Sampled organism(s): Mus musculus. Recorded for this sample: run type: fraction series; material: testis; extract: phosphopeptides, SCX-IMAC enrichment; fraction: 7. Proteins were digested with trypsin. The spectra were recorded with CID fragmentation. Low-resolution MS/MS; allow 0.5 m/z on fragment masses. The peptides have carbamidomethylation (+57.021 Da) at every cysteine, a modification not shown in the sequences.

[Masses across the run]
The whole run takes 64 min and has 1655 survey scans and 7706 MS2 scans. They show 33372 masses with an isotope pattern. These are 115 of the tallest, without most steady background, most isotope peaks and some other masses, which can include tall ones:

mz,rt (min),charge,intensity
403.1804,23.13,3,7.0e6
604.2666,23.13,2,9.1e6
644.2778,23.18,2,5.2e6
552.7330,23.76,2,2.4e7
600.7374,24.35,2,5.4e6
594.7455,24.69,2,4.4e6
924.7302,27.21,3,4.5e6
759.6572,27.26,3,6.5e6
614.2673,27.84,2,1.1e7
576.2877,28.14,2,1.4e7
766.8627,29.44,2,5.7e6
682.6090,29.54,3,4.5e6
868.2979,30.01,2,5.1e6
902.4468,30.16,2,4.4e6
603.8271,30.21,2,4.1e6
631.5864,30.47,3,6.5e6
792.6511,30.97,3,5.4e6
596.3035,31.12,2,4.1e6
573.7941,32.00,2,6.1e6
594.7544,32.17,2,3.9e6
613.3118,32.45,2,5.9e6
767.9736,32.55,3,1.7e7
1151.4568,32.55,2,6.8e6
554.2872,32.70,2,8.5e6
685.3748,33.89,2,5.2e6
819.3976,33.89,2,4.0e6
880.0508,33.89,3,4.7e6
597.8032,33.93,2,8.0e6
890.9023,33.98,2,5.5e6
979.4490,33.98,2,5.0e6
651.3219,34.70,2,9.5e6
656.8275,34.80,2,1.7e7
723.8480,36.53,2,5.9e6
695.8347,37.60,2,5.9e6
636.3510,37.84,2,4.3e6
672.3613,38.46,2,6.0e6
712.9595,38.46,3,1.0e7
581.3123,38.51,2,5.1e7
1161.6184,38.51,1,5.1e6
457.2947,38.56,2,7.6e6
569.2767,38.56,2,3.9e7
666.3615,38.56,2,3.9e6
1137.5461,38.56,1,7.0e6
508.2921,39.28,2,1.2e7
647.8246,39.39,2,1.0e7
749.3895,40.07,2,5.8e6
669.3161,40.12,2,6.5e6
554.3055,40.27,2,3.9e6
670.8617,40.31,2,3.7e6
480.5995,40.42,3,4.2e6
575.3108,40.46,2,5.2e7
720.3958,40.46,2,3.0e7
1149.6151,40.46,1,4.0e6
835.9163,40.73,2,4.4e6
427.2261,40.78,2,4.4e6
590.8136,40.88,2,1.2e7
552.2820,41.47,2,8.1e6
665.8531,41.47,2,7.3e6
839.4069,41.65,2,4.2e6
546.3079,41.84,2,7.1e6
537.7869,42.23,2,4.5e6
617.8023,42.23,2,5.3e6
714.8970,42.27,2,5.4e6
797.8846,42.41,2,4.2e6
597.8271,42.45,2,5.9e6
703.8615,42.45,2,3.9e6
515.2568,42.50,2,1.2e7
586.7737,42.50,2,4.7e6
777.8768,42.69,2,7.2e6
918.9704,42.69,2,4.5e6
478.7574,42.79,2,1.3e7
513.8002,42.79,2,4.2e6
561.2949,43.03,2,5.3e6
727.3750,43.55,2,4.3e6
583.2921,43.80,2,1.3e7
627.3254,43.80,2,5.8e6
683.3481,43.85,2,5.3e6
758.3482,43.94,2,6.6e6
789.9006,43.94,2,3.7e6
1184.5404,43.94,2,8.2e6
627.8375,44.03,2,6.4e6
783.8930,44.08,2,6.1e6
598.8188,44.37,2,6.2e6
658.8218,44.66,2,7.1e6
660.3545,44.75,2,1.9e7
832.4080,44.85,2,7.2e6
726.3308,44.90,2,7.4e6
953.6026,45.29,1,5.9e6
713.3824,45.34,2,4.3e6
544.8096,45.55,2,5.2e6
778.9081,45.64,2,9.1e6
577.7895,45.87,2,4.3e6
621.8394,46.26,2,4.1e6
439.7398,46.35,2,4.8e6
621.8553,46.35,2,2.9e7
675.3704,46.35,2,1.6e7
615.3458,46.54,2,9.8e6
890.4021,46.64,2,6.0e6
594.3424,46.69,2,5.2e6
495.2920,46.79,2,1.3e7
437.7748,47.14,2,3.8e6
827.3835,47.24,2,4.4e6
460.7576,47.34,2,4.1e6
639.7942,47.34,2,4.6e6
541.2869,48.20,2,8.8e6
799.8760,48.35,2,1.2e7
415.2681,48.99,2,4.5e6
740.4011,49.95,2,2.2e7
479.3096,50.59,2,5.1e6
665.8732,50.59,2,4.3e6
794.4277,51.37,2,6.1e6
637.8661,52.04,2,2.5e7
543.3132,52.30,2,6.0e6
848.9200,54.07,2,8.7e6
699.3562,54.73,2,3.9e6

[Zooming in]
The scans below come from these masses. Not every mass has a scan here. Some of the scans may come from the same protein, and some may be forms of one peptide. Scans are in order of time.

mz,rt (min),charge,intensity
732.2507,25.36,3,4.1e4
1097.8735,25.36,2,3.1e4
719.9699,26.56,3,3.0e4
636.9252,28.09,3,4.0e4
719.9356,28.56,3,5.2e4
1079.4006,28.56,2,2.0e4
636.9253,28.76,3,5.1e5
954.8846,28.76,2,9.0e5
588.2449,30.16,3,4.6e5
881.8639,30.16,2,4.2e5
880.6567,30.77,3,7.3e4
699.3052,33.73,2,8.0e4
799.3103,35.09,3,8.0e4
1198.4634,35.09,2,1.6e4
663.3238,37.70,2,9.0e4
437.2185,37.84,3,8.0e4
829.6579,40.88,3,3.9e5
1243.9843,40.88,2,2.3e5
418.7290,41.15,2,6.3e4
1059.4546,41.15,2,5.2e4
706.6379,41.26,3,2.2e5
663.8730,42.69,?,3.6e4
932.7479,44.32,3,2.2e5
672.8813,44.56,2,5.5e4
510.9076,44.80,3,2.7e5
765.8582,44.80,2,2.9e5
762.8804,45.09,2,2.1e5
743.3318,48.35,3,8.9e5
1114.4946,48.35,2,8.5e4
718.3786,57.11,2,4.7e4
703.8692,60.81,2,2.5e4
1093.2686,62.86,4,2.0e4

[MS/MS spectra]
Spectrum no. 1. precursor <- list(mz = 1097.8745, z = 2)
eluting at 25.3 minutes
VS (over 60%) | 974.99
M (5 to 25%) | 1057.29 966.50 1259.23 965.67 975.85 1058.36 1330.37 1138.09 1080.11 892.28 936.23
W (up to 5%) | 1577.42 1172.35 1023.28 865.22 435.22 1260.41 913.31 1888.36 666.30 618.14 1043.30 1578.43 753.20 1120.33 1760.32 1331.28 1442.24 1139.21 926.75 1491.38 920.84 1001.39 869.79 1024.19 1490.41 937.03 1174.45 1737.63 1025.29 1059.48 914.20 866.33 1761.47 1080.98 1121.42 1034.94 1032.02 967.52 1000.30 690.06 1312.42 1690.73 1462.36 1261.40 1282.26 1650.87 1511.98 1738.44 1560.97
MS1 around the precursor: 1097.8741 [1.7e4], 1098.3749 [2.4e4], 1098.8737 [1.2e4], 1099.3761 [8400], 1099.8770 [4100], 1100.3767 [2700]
Fragment assignments: 435.22 y4, 618.14 b5, 666.30 y6, 753.20 y7, 865.22 b7, 866.33 b7 iso1, 913.31 y8, 914.20 y8 iso1, 926.75 y17^2, 936.23 b8, 937.03 b8 iso1, 965.67 y18-18^2, 974.99 y18^2, 1000.30 y9, 1023.28 b9, 1024.19 b9 iso1, 1057.29 y10, 1058.36 y10 iso1, 1120.33 b10-18, 1121.42 b10-18 iso1, 1172.35 y11, 1259.23 y12, 1260.41 y12 iso1, 1330.37 y13, 1331.28 y13 iso1, 1442.24 b13, 1577.42 y15, 1578.43 y15 iso1
Proposed peptide: MDPNCSCASDGSCSCAGACK, near certain, 99%

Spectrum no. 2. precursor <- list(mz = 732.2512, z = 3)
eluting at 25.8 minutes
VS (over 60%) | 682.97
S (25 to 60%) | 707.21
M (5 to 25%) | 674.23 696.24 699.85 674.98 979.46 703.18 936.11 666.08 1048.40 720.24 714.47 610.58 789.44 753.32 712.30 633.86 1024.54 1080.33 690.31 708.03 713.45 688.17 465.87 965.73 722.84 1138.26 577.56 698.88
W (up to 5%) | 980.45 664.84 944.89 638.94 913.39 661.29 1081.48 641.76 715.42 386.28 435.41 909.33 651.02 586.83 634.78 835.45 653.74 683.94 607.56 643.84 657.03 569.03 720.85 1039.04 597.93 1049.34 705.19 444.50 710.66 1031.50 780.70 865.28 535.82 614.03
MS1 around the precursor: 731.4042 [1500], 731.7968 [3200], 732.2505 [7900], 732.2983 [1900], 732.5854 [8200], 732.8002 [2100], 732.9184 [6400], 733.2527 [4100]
The same neutral mass as scan 1, in a different charge state and at about the same time. Shared peaks include scan 1's b8, y6 and y7.
Fragment assignments: 666.08 y6, 705.19 b6, 753.32 y7, 789.44 y15^2, 936.11 b8, 1138.26 b10
Proposed peptide: MDPNCSCASDGSCSCAGACK, very likely, 90%

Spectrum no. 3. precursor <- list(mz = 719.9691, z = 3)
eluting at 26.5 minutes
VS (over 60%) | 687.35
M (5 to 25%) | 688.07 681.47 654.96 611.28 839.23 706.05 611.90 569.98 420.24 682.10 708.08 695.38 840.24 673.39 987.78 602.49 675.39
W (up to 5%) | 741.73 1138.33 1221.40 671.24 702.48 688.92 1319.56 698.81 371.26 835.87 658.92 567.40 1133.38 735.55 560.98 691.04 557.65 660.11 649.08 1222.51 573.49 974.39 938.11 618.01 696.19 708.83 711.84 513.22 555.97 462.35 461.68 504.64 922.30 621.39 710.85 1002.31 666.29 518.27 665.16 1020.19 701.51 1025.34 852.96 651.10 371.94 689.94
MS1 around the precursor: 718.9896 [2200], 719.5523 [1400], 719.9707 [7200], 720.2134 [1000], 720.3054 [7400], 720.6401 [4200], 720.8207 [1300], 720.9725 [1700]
Fragment assignments: 371.26 y7-98^2, 461.68 y8-98^2, 513.22 b10^2, 518.27 y9-98^2, 569.98 b11^2, 611.28 b12-98^2 or y11-98^2, 671.24 y5, 675.39 y12-98^2, 687.35 parent-98^3, 695.38 b14-98^2, 835.87 b16-98^2, 839.23 y7 or b8, 922.30 y8-98, 1002.31 y8-18, 1020.19 y8, 1025.34 b10, 1133.38 y9
Proposed peptide: SPPREGSQGELT[+79.9663]PANS[+79.9663]QSR, likely, 75%; alternatively SPPREGSQGELT[+79.9663]PANSQS[+79.9663]R, long shot, 20%
The peaks do not settle the modification site.

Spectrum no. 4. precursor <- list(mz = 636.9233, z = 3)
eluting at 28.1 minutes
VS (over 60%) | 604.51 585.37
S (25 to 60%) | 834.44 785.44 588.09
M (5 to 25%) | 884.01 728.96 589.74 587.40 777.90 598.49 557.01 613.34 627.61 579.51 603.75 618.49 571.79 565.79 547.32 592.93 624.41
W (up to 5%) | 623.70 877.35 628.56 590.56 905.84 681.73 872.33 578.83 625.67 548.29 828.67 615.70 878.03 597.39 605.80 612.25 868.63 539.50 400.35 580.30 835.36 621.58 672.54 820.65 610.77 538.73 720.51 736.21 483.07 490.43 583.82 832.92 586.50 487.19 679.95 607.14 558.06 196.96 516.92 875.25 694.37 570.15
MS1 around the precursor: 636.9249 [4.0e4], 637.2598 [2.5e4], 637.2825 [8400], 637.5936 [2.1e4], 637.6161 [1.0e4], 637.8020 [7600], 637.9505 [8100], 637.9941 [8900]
Fragment assignments: 588.09 y12-98^2, 589.74 y16^3, 604.51 parent-98^3, 613.34 y17^3, 728.96 y14-98^2, 777.90 y14^2, 785.44 y15-98^2, 834.44 y15^2, 884.01 y16^2
Proposed peptide: AAVLS[+79.9663]DSEDDAGNAS[+79.9663]AKK, toss-up, 40%; alternatively AAVLS[+79.9663]DS[+79.9663]EDDAGNASAKK, long shot, 25%; alternatively AAVLSDS[+79.9663]EDDAGNAS[+79.9663]AKK, long shot, 25%
The peaks do not settle the modification site.

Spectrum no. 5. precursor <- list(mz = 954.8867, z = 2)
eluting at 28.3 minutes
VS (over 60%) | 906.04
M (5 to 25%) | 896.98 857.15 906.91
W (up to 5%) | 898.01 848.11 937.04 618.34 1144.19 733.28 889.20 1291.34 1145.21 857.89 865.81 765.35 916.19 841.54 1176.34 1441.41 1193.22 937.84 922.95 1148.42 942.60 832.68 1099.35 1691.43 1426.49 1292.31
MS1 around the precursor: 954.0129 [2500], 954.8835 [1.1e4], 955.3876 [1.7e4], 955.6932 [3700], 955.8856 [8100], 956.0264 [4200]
Fragment assignments: 618.34 y7, 733.28 y8, 848.11 y9, 906.04 parent-98^2, 1144.19 y11, 1145.21 y11 iso1, 1176.34 b10, 1291.34 b11, 1292.31 b11 iso1, 1441.41 y14-98
Proposed peptide: KAAVLS[+79.9663]DS[+79.9663]EDDAGNASAK, near certain, 99%

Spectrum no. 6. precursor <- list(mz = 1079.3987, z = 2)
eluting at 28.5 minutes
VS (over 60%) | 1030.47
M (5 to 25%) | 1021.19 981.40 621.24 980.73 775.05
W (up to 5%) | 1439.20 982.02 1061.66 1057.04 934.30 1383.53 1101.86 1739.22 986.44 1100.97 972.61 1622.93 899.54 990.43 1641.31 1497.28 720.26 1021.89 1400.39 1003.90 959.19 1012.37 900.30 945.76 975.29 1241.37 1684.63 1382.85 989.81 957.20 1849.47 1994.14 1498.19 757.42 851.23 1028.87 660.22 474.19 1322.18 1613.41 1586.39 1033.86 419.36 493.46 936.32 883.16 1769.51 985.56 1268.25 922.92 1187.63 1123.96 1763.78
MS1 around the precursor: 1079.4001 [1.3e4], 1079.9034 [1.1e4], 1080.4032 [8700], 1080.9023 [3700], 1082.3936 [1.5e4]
Fragment assignments: 621.24 y6, 720.26 y7, 775.05 b7, 934.30 y9, 959.19 b9-98, 1021.19 y18-18^2 or y18-17^2, 1030.47 parent-98^2, 1057.04 b9, 1241.37 b11-98, 1383.53 y12, 1400.39 y13-98, 1439.20 b13-98, 1586.39 y15-98, 1641.31 b15-98, 1739.22 b15, 1769.51 b16-98
Proposed peptide: VVCDADDS[+79.9663]DS[+79.9663]DVVSDKSGK, very likely, 95%

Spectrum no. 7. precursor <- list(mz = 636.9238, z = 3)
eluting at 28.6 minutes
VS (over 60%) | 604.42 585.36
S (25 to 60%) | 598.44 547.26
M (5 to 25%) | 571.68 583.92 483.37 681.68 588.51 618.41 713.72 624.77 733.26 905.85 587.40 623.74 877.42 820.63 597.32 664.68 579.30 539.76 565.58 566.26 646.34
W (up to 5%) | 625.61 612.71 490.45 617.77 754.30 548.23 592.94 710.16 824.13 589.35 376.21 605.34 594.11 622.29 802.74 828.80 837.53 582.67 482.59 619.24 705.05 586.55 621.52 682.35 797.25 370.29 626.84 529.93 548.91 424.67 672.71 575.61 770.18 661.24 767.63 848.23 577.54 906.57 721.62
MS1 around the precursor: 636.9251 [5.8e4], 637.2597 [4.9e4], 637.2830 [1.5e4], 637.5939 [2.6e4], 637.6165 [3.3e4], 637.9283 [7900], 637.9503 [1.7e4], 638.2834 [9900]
Fragment assignments: 370.29 b4, 376.21 y4, 483.37 b5, 539.76 b10-98^2, 547.26 y6, 548.23 y6 iso1, 597.32 b11-98^2, 604.42 parent-98^3, 618.41 y7, 619.24 y7 iso1, 661.24 b13-98^2, 681.68 b12^2, 713.72 y13^2, 733.26 y8
Proposed peptide: KAAVLS[+79.9663]DS[+79.9663]EDDAGNASAK, near certain, 99%

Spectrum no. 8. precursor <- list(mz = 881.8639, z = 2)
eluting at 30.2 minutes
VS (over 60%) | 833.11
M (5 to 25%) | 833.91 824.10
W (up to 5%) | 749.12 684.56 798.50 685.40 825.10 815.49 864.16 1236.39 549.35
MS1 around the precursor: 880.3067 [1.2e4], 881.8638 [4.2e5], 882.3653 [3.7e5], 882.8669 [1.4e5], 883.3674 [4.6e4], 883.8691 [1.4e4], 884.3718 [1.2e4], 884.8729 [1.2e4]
Fragment assignments: 549.35 y5, 684.56 y12^2, 749.12 y13^2, 798.50 y14^2, 833.11 parent-98^2
Proposed peptide: S[+79.9663]VEMTEDDKVAESSR, very likely, 90%

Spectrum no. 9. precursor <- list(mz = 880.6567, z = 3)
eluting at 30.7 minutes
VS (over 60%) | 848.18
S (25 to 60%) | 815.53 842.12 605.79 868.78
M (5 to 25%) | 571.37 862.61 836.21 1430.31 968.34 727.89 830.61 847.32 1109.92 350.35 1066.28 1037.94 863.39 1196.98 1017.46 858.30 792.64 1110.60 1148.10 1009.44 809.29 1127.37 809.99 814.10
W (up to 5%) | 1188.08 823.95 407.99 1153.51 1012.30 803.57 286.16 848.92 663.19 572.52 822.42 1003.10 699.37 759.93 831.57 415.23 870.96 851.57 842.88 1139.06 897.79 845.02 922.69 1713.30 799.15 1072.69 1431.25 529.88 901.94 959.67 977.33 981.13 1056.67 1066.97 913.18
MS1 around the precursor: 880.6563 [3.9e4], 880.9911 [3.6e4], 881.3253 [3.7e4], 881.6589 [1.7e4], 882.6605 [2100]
Fragment assignments: 350.35 y8^2, 571.37 y6, 572.52 y6 iso1, 605.79 y13^2, 699.37 y8, 727.89 y15^2, 814.10 y17^2, 847.32 b9, 848.18 parent-98^3, 981.13 y19^2, 1009.44 y20^2, 1017.46 y22-98^2, 1037.94 y21^2, 1056.67 y11, 1066.28 y22^2, 1109.92 y23^2, 1148.10 y25-98^2, 1196.98 y25^2, 1430.31 b14, 1431.25 b14 iso1, 1713.30 b17
Proposed peptide: CSSSSGGGS[+79.9663]S[+79.9663]GDEDGPELDGAPGGGKR, very likely, 95%

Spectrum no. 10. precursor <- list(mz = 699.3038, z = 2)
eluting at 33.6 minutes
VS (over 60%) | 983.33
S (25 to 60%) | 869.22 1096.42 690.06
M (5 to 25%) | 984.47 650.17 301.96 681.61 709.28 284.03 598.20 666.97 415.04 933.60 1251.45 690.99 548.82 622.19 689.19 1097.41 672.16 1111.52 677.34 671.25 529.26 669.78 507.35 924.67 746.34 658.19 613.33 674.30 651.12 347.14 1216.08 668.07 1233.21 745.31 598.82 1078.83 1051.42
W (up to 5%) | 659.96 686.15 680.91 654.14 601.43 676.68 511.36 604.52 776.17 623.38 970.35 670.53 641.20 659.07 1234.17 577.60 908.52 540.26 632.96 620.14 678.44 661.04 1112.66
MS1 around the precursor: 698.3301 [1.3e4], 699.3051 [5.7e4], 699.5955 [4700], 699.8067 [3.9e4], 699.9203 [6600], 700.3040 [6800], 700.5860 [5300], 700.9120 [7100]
Fragment assignments: 284.03 b3-18, 301.96 b3, 347.14 y3, 415.04 b4, 529.26 b5, 548.82 y9^2, 598.20 y10^2, 622.19 y5, 623.38 y5 iso1, 671.25 b6-18, 672.16 b6-17, 689.19 b6, 690.06 parent-18^2, 709.28 y6, 776.17 b7, 869.22 y7, 983.33 y8, 984.47 y8 iso1, 1051.42 b9, 1096.42 y9, 1097.41 y9 iso1, 1251.45 b11
Proposed peptide: DSVLNCSDCSIK, near certain, 99%

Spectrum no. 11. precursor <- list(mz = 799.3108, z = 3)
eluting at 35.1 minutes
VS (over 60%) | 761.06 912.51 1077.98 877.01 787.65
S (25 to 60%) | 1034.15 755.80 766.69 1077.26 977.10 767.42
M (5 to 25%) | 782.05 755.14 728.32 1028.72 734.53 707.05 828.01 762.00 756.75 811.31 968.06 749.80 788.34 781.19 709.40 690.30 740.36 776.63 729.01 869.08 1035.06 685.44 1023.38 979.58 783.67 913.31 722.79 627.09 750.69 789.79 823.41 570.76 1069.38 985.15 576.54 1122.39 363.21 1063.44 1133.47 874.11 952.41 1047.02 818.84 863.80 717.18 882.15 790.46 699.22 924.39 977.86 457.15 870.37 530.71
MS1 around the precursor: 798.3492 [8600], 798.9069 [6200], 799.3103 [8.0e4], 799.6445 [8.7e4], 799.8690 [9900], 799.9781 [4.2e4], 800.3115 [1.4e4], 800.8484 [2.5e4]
Fragment assignments: 457.15 y7-98^2, 699.22 y10^2, 707.05 y11-98^2, 740.36 b8-17, 755.80 y11^2, 766.69 parent-98^3, 828.01 y13-98^2, 877.01 y13^2, 882.15 y6, 912.51 y14^2, 968.06 y15-18^2, 977.10 y15^2, 985.15 y16-98^2, 1028.72 y17-98^2, 1034.15 y16^2, 1047.02 b18^2, 1077.26 y17^2, 1122.39 y8-17
Proposed peptide: GGQSNEALELEEKES[+79.9663]S[+79.9663]DEER, near certain, 99%

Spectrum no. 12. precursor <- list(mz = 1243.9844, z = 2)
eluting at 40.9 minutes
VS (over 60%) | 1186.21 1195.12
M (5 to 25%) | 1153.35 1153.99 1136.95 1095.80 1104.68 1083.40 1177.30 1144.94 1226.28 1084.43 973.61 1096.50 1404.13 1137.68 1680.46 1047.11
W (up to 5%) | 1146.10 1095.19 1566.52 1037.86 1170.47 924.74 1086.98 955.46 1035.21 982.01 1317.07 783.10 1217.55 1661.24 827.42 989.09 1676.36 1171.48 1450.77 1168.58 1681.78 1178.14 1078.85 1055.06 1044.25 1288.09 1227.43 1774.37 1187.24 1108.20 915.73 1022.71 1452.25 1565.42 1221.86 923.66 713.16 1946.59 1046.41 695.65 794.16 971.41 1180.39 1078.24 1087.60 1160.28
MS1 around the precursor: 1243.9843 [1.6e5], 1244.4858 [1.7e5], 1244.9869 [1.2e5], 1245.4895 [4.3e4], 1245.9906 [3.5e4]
Fragment assignments: 713.16 b6, 827.42 b7, 955.46 b8, 1035.21 y8, 1083.40 b9, 1084.43 b9 iso1, 1095.80 b18^2, 1104.68 b19-98^2, 1153.35 b10-17 or b19^2, 1170.47 b10, 1171.48 b10 iso1, 1195.12 parent-98^2, 1317.07 y10, 1404.13 y11, 1452.25 b12, 1565.42 b13, 1676.36 y14-98, 1680.46 b14, 1774.37 y14
Proposed peptide: KQSQIQNQQSS[+79.9663]DLDS[+79.9663]DVEDY, very likely, 85%; alternatively KQSQIQNQQS[+79.9663]SDLDS[+79.9663]DVEDY, long shot, 10%
The peaks do not settle the modification site.

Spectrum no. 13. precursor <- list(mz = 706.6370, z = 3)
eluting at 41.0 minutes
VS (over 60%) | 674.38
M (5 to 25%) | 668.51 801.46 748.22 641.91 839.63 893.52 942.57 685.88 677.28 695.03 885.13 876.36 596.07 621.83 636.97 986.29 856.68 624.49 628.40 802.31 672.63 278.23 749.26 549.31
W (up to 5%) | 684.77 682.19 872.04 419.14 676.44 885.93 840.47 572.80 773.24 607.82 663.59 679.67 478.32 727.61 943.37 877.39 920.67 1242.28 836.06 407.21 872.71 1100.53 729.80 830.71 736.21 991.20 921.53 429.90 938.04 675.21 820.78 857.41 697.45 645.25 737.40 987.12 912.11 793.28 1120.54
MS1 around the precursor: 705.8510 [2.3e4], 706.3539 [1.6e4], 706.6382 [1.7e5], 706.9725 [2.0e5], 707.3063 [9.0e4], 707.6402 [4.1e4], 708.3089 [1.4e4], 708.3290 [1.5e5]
Fragment assignments: 278.23 y2, 407.21 y3, 419.14 b4-98, 478.32 y4, 549.31 y5, 572.80 b10-98^2, 596.07 b5-18 or y16-98^3, 621.83 b10^2, 624.49 y11^2, 636.97 b11-98^2, 645.25 b6-98, 674.38 parent-98^3, 677.28 y6, 685.88 b11^2, 736.21 b13-98^2, 748.22 y7, 749.26 y7 iso1, 773.24 b7-98, 801.46 y14^2, 820.78 b14^2, 836.06 y15-98^2, 872.04 b16-98^2, 876.36 y8, 877.39 y8 iso1, 885.13 y15^2, 893.52 y16-98^2, 942.57 y16^2
Proposed peptide: FSDS[+79.9663]PEQKGWQAQAAEMK, near certain, 99%

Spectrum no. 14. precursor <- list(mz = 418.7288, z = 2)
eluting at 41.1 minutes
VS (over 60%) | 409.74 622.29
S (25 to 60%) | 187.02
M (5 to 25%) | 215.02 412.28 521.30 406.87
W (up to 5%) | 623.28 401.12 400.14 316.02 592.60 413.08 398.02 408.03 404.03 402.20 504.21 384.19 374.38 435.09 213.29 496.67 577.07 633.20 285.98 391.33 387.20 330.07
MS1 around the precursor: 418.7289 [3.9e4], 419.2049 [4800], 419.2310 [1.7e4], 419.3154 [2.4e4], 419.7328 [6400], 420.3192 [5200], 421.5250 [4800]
Fragment assignments: 187.02 a2, 215.02 b2, 316.02 b3, 409.74 parent-18^2, 521.30 y4, 622.29 y5, 623.28 y5 iso1
Proposed peptide: DVTFNLK, likely, 65%

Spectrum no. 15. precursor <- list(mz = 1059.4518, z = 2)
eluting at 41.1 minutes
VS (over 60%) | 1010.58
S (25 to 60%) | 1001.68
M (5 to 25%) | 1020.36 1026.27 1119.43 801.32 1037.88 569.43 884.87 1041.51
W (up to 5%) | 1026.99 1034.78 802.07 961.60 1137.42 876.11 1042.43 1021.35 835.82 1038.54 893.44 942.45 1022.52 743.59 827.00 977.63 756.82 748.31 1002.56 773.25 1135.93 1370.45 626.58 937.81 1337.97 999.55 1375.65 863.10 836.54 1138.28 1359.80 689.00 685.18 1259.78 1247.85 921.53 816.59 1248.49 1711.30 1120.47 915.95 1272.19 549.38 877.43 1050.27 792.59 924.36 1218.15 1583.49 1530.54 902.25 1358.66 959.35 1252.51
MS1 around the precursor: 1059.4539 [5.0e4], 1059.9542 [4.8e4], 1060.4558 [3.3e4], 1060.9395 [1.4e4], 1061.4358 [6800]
Same neutral mass as scan 13, at another charge and at about the same time. The peaks in common include that scan's y7, y14^2, y15^2 and y16^2.
Fragment assignments: 748.31 y7, 773.25 b7-98, 801.32 y14^2, 835.82 y15-98^2, 884.87 y15^2, 893.44 y16-98^2, 942.45 y16^2, 1010.58 parent-98^2, 1119.43 y10, 1120.47 y10 iso1, 1370.45 b11
Proposed peptide: FSDS[+79.9663]PEQKGWQAQAAEMK, near certain, 99%

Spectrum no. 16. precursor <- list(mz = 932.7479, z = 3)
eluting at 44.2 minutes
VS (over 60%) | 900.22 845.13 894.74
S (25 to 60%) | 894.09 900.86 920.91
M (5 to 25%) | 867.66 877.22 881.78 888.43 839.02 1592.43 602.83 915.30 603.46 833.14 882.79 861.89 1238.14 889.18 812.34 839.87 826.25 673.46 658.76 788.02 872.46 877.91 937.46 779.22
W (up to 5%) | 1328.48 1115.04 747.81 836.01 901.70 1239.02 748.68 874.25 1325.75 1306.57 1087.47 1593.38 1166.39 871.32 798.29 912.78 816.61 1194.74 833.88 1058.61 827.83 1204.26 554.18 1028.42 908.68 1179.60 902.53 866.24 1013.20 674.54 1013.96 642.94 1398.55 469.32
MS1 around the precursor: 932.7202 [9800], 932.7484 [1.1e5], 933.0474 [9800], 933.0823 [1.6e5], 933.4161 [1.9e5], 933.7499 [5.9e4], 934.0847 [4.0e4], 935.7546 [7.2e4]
Fragment assignments: 469.32 y8^2, 602.83 y11^2, 673.46 y6, 674.54 y6 iso1, 747.81 b15-98^2, 812.34 y24-98^3, 845.13 y24^3 or b16^2, 877.22 y25^3, 881.78 b18-98^2, 894.09 y16-98^2, 900.22 parent-98^3, 937.46 y8, 1058.61 y19^2, 1194.74 y22^2, 1238.14 y23^2, 1325.75 b25^2, 1592.43 b15, 1593.38 b15 iso1
Proposed peptide: S[+79.9663]PGSGSQSSGWHEVEPGLPS[+79.9663]PSTLKK, likely, 75%; alternatively SPGS[+79.9663]GSQSSGWHEVEPGLPS[+79.9663]PSTLKK, long shot, 5%
The peaks do not settle the modification site.

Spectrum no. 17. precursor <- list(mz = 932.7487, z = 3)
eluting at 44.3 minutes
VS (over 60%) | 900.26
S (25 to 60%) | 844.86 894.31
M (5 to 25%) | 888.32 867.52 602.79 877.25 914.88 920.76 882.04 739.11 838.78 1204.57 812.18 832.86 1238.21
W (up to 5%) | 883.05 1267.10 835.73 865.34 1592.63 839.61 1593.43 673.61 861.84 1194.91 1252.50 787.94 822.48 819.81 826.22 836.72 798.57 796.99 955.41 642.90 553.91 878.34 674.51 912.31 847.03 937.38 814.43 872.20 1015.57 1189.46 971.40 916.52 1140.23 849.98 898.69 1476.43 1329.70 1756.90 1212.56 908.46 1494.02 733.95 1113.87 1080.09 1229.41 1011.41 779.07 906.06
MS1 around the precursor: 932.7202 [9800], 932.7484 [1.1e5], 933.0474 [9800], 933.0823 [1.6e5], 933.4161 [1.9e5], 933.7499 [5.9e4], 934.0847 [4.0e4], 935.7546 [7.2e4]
Fragment assignments: 602.79 y11^2, 787.94 b15-18^2, 822.48 y7-18, 877.25 y25^3, 894.31 b10-18 or y16-98^2, 900.26 parent-98^3, 1194.91 y22^2, 1204.57 y11, 1238.21 y23^2, 1252.50 b24-18^2, 1592.63 b15
Proposed peptide: S[+79.9663]PGSGSQSSGWHEVEPGLPS[+79.9663]PSTLKK, likely, 65%; alternatively SPGS[+79.9663]GSQSSGWHEVEPGLPS[+79.9663]PSTLKK, long shot, 5%; alternatively S[+79.9663]PGSGSQSSGWHEVEPGLPSPS[+79.9663]TLKK, long shot, 5%
The peaks do not settle the modification site.

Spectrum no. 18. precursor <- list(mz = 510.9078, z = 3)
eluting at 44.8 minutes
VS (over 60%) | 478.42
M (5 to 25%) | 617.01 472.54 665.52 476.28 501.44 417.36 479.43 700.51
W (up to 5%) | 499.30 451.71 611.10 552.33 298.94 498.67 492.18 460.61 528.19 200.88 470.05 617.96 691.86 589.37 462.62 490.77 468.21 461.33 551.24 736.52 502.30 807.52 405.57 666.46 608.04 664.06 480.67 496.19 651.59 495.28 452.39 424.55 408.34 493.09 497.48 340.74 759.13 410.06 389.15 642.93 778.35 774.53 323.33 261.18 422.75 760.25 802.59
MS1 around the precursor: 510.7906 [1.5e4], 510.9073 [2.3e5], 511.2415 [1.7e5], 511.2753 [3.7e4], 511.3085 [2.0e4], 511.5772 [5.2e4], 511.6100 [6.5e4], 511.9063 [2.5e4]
Fragment assignments: 298.94 b2, 417.36 y7^2, 451.71 y8-18^2, 476.28 y4, 478.42 parent-98^3, 589.37 y5, 611.10 b5, 617.01 y11^2, 700.51 y12^2
Proposed peptide: MS[+79.9663]PSKSPFLPTMK, near certain, 98%

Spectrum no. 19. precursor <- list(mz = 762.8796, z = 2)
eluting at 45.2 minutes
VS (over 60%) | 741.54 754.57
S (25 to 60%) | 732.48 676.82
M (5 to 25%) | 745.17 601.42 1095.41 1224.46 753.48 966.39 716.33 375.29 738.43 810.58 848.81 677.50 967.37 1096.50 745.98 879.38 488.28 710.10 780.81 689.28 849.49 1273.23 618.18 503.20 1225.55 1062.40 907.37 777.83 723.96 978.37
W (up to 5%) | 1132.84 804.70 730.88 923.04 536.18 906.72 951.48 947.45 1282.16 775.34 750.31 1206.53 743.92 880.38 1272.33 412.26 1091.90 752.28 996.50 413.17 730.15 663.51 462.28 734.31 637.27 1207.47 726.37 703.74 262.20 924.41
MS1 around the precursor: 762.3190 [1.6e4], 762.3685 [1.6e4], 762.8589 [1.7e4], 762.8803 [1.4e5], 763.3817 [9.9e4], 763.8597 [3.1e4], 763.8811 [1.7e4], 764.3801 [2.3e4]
Fragment assignments: 262.20 y2, 375.29 y3, 412.26 b3-18, 488.28 y4, 601.42 y5, 618.18 a5, 676.82 y11^2, 716.33 y6, 879.38 y7, 880.38 y7 iso1, 907.37 b7-17, 924.41 b7, 966.39 y8, 967.37 y8 iso1, 1095.41 y9, 1096.50 y9 iso1, 1206.53 y10-18, 1224.46 y10, 1225.55 y10 iso1
Proposed peptide: [+43.0058]-EKEESYDLILSR, very likely, 85%

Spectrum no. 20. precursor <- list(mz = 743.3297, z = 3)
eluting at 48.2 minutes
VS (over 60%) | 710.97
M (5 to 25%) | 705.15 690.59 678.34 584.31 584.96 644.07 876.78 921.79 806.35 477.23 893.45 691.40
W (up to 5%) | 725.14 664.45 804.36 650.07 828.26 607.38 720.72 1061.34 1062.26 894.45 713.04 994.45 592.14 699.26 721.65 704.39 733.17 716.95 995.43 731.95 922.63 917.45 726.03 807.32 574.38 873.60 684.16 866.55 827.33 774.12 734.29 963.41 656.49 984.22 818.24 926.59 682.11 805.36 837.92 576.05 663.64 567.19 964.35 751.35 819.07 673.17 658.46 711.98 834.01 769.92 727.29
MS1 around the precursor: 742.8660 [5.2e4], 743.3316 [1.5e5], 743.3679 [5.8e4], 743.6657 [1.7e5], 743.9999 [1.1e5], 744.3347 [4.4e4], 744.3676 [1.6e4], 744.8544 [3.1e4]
Fragment assignments: 477.23 y4, 584.31 b6-98 or y10^2, 592.14 y5, 607.38 b11-98^2, 644.07 y17-18^3 or y17-17^3, 690.59 y12^2, 710.97 parent-98^3, 804.36 y7, 805.36 y7 iso1, 827.33 b15-98^2, 866.55 y15^2, 963.41 b9-98, 1061.34 b9
Proposed peptide: S[+79.9663]NSQGKS[+79.9663]PDLHLLVDVACK, toss-up, 60%; alternatively SNS[+79.9663]QGKS[+79.9663]PDLHLLVDVACK, long shot, 35%
The peaks do not settle the modification site.

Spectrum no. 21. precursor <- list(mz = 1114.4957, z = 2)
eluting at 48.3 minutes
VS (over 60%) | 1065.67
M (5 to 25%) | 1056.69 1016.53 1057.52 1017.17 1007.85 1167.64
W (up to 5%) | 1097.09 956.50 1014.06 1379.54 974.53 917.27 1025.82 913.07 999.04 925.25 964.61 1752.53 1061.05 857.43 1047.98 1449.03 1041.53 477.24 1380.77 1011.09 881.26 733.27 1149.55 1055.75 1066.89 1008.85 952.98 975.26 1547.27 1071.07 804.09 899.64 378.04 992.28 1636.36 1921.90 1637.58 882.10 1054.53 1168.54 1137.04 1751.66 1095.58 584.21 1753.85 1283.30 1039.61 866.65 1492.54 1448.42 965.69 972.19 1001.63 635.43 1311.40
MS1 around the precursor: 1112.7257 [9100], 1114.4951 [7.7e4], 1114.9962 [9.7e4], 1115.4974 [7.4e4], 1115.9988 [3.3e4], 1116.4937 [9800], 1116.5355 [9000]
Fragment assignments: 584.21 b6-98, 857.43 y15-18^2, 917.27 y8, 1014.06 y17^2, 1041.53 b18^2, 1061.05 b9, 1065.67 parent-98^2, 1167.64 y10, 1168.54 y10 iso1, 1379.54 y12, 1752.53 b16-98
Proposed peptide: SNS[+79.9663]QGKS[+79.9663]PDLHLLVDVACK, very likely, 90%; alternatively S[+79.9663]NSQGKS[+79.9663]PDLHLLVDVACK, long shot, 10%
The peaks do not settle the modification site.

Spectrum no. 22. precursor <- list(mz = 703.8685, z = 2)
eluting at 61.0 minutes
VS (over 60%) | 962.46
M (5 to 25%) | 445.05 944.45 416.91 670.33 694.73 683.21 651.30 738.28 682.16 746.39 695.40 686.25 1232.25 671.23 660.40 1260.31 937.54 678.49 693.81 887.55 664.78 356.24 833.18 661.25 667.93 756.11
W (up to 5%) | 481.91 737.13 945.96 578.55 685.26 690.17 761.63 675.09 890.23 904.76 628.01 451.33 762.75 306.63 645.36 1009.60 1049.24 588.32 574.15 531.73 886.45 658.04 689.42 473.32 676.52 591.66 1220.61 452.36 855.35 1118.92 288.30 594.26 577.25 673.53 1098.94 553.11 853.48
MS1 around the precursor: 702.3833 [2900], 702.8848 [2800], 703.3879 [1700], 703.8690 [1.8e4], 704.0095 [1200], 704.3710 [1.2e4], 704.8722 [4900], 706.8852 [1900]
Fragment assignments: 288.30 y2, 445.05 b4, 451.33 y3, 651.30 y5, 694.73 parent-18^2, 738.28 b7-18, 746.39 y6-18, 944.45 y8-18, 962.46 y8
Proposed peptide: [-17.0265]-QLGYPTLEAYLR, very likely, 95%

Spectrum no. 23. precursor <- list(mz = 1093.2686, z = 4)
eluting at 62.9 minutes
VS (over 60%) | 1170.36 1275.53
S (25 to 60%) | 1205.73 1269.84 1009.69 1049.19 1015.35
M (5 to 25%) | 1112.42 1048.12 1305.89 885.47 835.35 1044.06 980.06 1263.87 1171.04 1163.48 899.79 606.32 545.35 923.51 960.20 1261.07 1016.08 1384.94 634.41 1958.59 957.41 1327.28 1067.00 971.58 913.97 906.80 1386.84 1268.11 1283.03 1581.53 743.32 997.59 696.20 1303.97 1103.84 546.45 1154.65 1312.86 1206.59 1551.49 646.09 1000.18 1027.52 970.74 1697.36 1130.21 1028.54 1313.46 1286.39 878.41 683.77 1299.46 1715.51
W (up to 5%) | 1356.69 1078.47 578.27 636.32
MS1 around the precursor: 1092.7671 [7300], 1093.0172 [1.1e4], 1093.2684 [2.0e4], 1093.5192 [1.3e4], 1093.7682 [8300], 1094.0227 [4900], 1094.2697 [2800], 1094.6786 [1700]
Fragment assignments: 545.35 b5, 885.47 y23^3, 899.79 y15^2, 923.51 y24^3, 957.41 y25^3, 970.74 b10, 980.06 b19^2, 1015.35 b20^2, 1048.12 y18^2, 1154.65 b12, 1170.36 y20^2, 1205.73 y21^2, 1269.84 y22^2 or b13, 1275.53 y35^3, 1286.39 b25^2, 1312.86 b26-18^2, 1327.28 y23^2, 1384.94 y24^2 or b14
Proposed peptide: VLGFQPGPSSALDDDTDDQADEPLSAAEFLHLQDILQEDR as its M+2 isotope, very likely, 90%

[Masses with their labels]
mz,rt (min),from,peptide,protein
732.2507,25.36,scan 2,MDPNCSCASDGSCSCAGACK,Mt2
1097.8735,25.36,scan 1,MDPNCSCASDGSCSCAGACK,Mt2
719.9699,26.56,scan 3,SPPREGSQGELT[+79.9663]PANS[+79.9663]QSR (site uncertain),Gps1
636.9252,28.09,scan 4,AAVLS[+79.9663]DSEDDAGNAS[+79.9663]AKK (site uncertain),Iws1
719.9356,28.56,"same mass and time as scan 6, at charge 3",VVCDADDS[+79.9663]DS[+79.9663]DVVSDKSGK,Iws1
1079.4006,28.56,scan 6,VVCDADDS[+79.9663]DS[+79.9663]DVVSDKSGK,Iws1
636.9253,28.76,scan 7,KAAVLS[+79.9663]DS[+79.9663]EDDAGNASAK,Iws1
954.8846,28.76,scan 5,KAAVLS[+79.9663]DS[+79.9663]EDDAGNASAK,Iws1
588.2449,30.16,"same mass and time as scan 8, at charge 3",S[+79.9663]VEMTEDDKVAESSR,Wnk3
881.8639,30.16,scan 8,S[+79.9663]VEMTEDDKVAESSR,Wnk3
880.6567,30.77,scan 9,CSSSSGGGS[+79.9663]S[+79.9663]GDEDGPELDGAPGGGKR,Rcc2
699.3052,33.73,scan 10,DSVLNCSDCSIK,Tdrd7
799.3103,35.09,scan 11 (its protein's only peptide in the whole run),GGQSNEALELEEKES[+79.9663]S[+79.9663]DEER,Smim24 (rests on one peptide)
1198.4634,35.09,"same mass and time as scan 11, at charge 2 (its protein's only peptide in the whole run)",GGQSNEALELEEKES[+79.9663]S[+79.9663]DEER,Smim24 (rests on one peptide)
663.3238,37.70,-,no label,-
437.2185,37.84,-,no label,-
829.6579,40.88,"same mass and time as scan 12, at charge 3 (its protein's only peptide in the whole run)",KQSQIQNQQSS[+79.9663]DLDS[+79.9663]DVEDY (site uncertain),Lig1 (rests on one peptide)
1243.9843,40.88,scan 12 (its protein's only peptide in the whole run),KQSQIQNQQSS[+79.9663]DLDS[+79.9663]DVEDY (site uncertain),Lig1 (rests on one peptide)
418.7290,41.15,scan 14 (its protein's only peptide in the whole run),DVTFNLK (uncertain),"Osbpl9, if the peptide is right (rests on one peptide)"
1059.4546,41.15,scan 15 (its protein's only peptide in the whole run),FSDS[+79.9663]PEQKGWQAQAAEMK,Ccdc13 (rests on one peptide)
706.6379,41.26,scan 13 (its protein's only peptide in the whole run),FSDS[+79.9663]PEQKGWQAQAAEMK,Ccdc13 (rests on one peptide)
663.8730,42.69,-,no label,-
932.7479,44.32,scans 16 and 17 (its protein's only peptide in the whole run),S[+79.9663]PGSGSQSSGWHEVEPGLPS[+79.9663]PSTLKK (uncertain),"Nfia, if the peptide is right (rests on one peptide)"
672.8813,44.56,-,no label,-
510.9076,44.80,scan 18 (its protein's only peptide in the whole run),MS[+79.9663]PSKSPFLPTMK,Arid1b (rests on one peptide)
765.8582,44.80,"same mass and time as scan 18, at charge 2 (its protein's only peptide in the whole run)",MS[+79.9663]PSKSPFLPTMK,Arid1b (rests on one peptide)
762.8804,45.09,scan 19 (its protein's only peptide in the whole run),[+43.0058]-EKEESYDLILSR,Gsta4 (rests on one peptide)
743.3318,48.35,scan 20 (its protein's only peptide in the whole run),S[+79.9663]NSQGKS[+79.9663]PDLHLLVDVACK (site uncertain),Hsf5 (rests on one peptide)
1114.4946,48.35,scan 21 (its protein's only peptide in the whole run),SNS[+79.9663]QGKS[+79.9663]PDLHLLVDVACK (site uncertain),Hsf5 (rests on one peptide)
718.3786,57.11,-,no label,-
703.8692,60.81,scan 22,[-17.0265]-QLGYPTLEAYLR,Tdrd7
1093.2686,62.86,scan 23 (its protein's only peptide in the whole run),VLGFQPGPSSALDDDTDDQADEPLSAAEFLHLQDILQEDR as its M+2 isotope,Tsx (rests on one peptide)

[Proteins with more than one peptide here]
- Scans 4, 5, 6 and 7: 3 peptides of Protein IWS1 homolog (Iws1, Q8C1D8). These scans cover residues 338-356 and 359-377 of its 766 residues.
- Scans 10 and 22: 2 peptides of Tudor domain-containing protein 7 (Tdrd7, Q8K1H1). These scans cover residues 43-54 and 781-792 of its 1086 residues.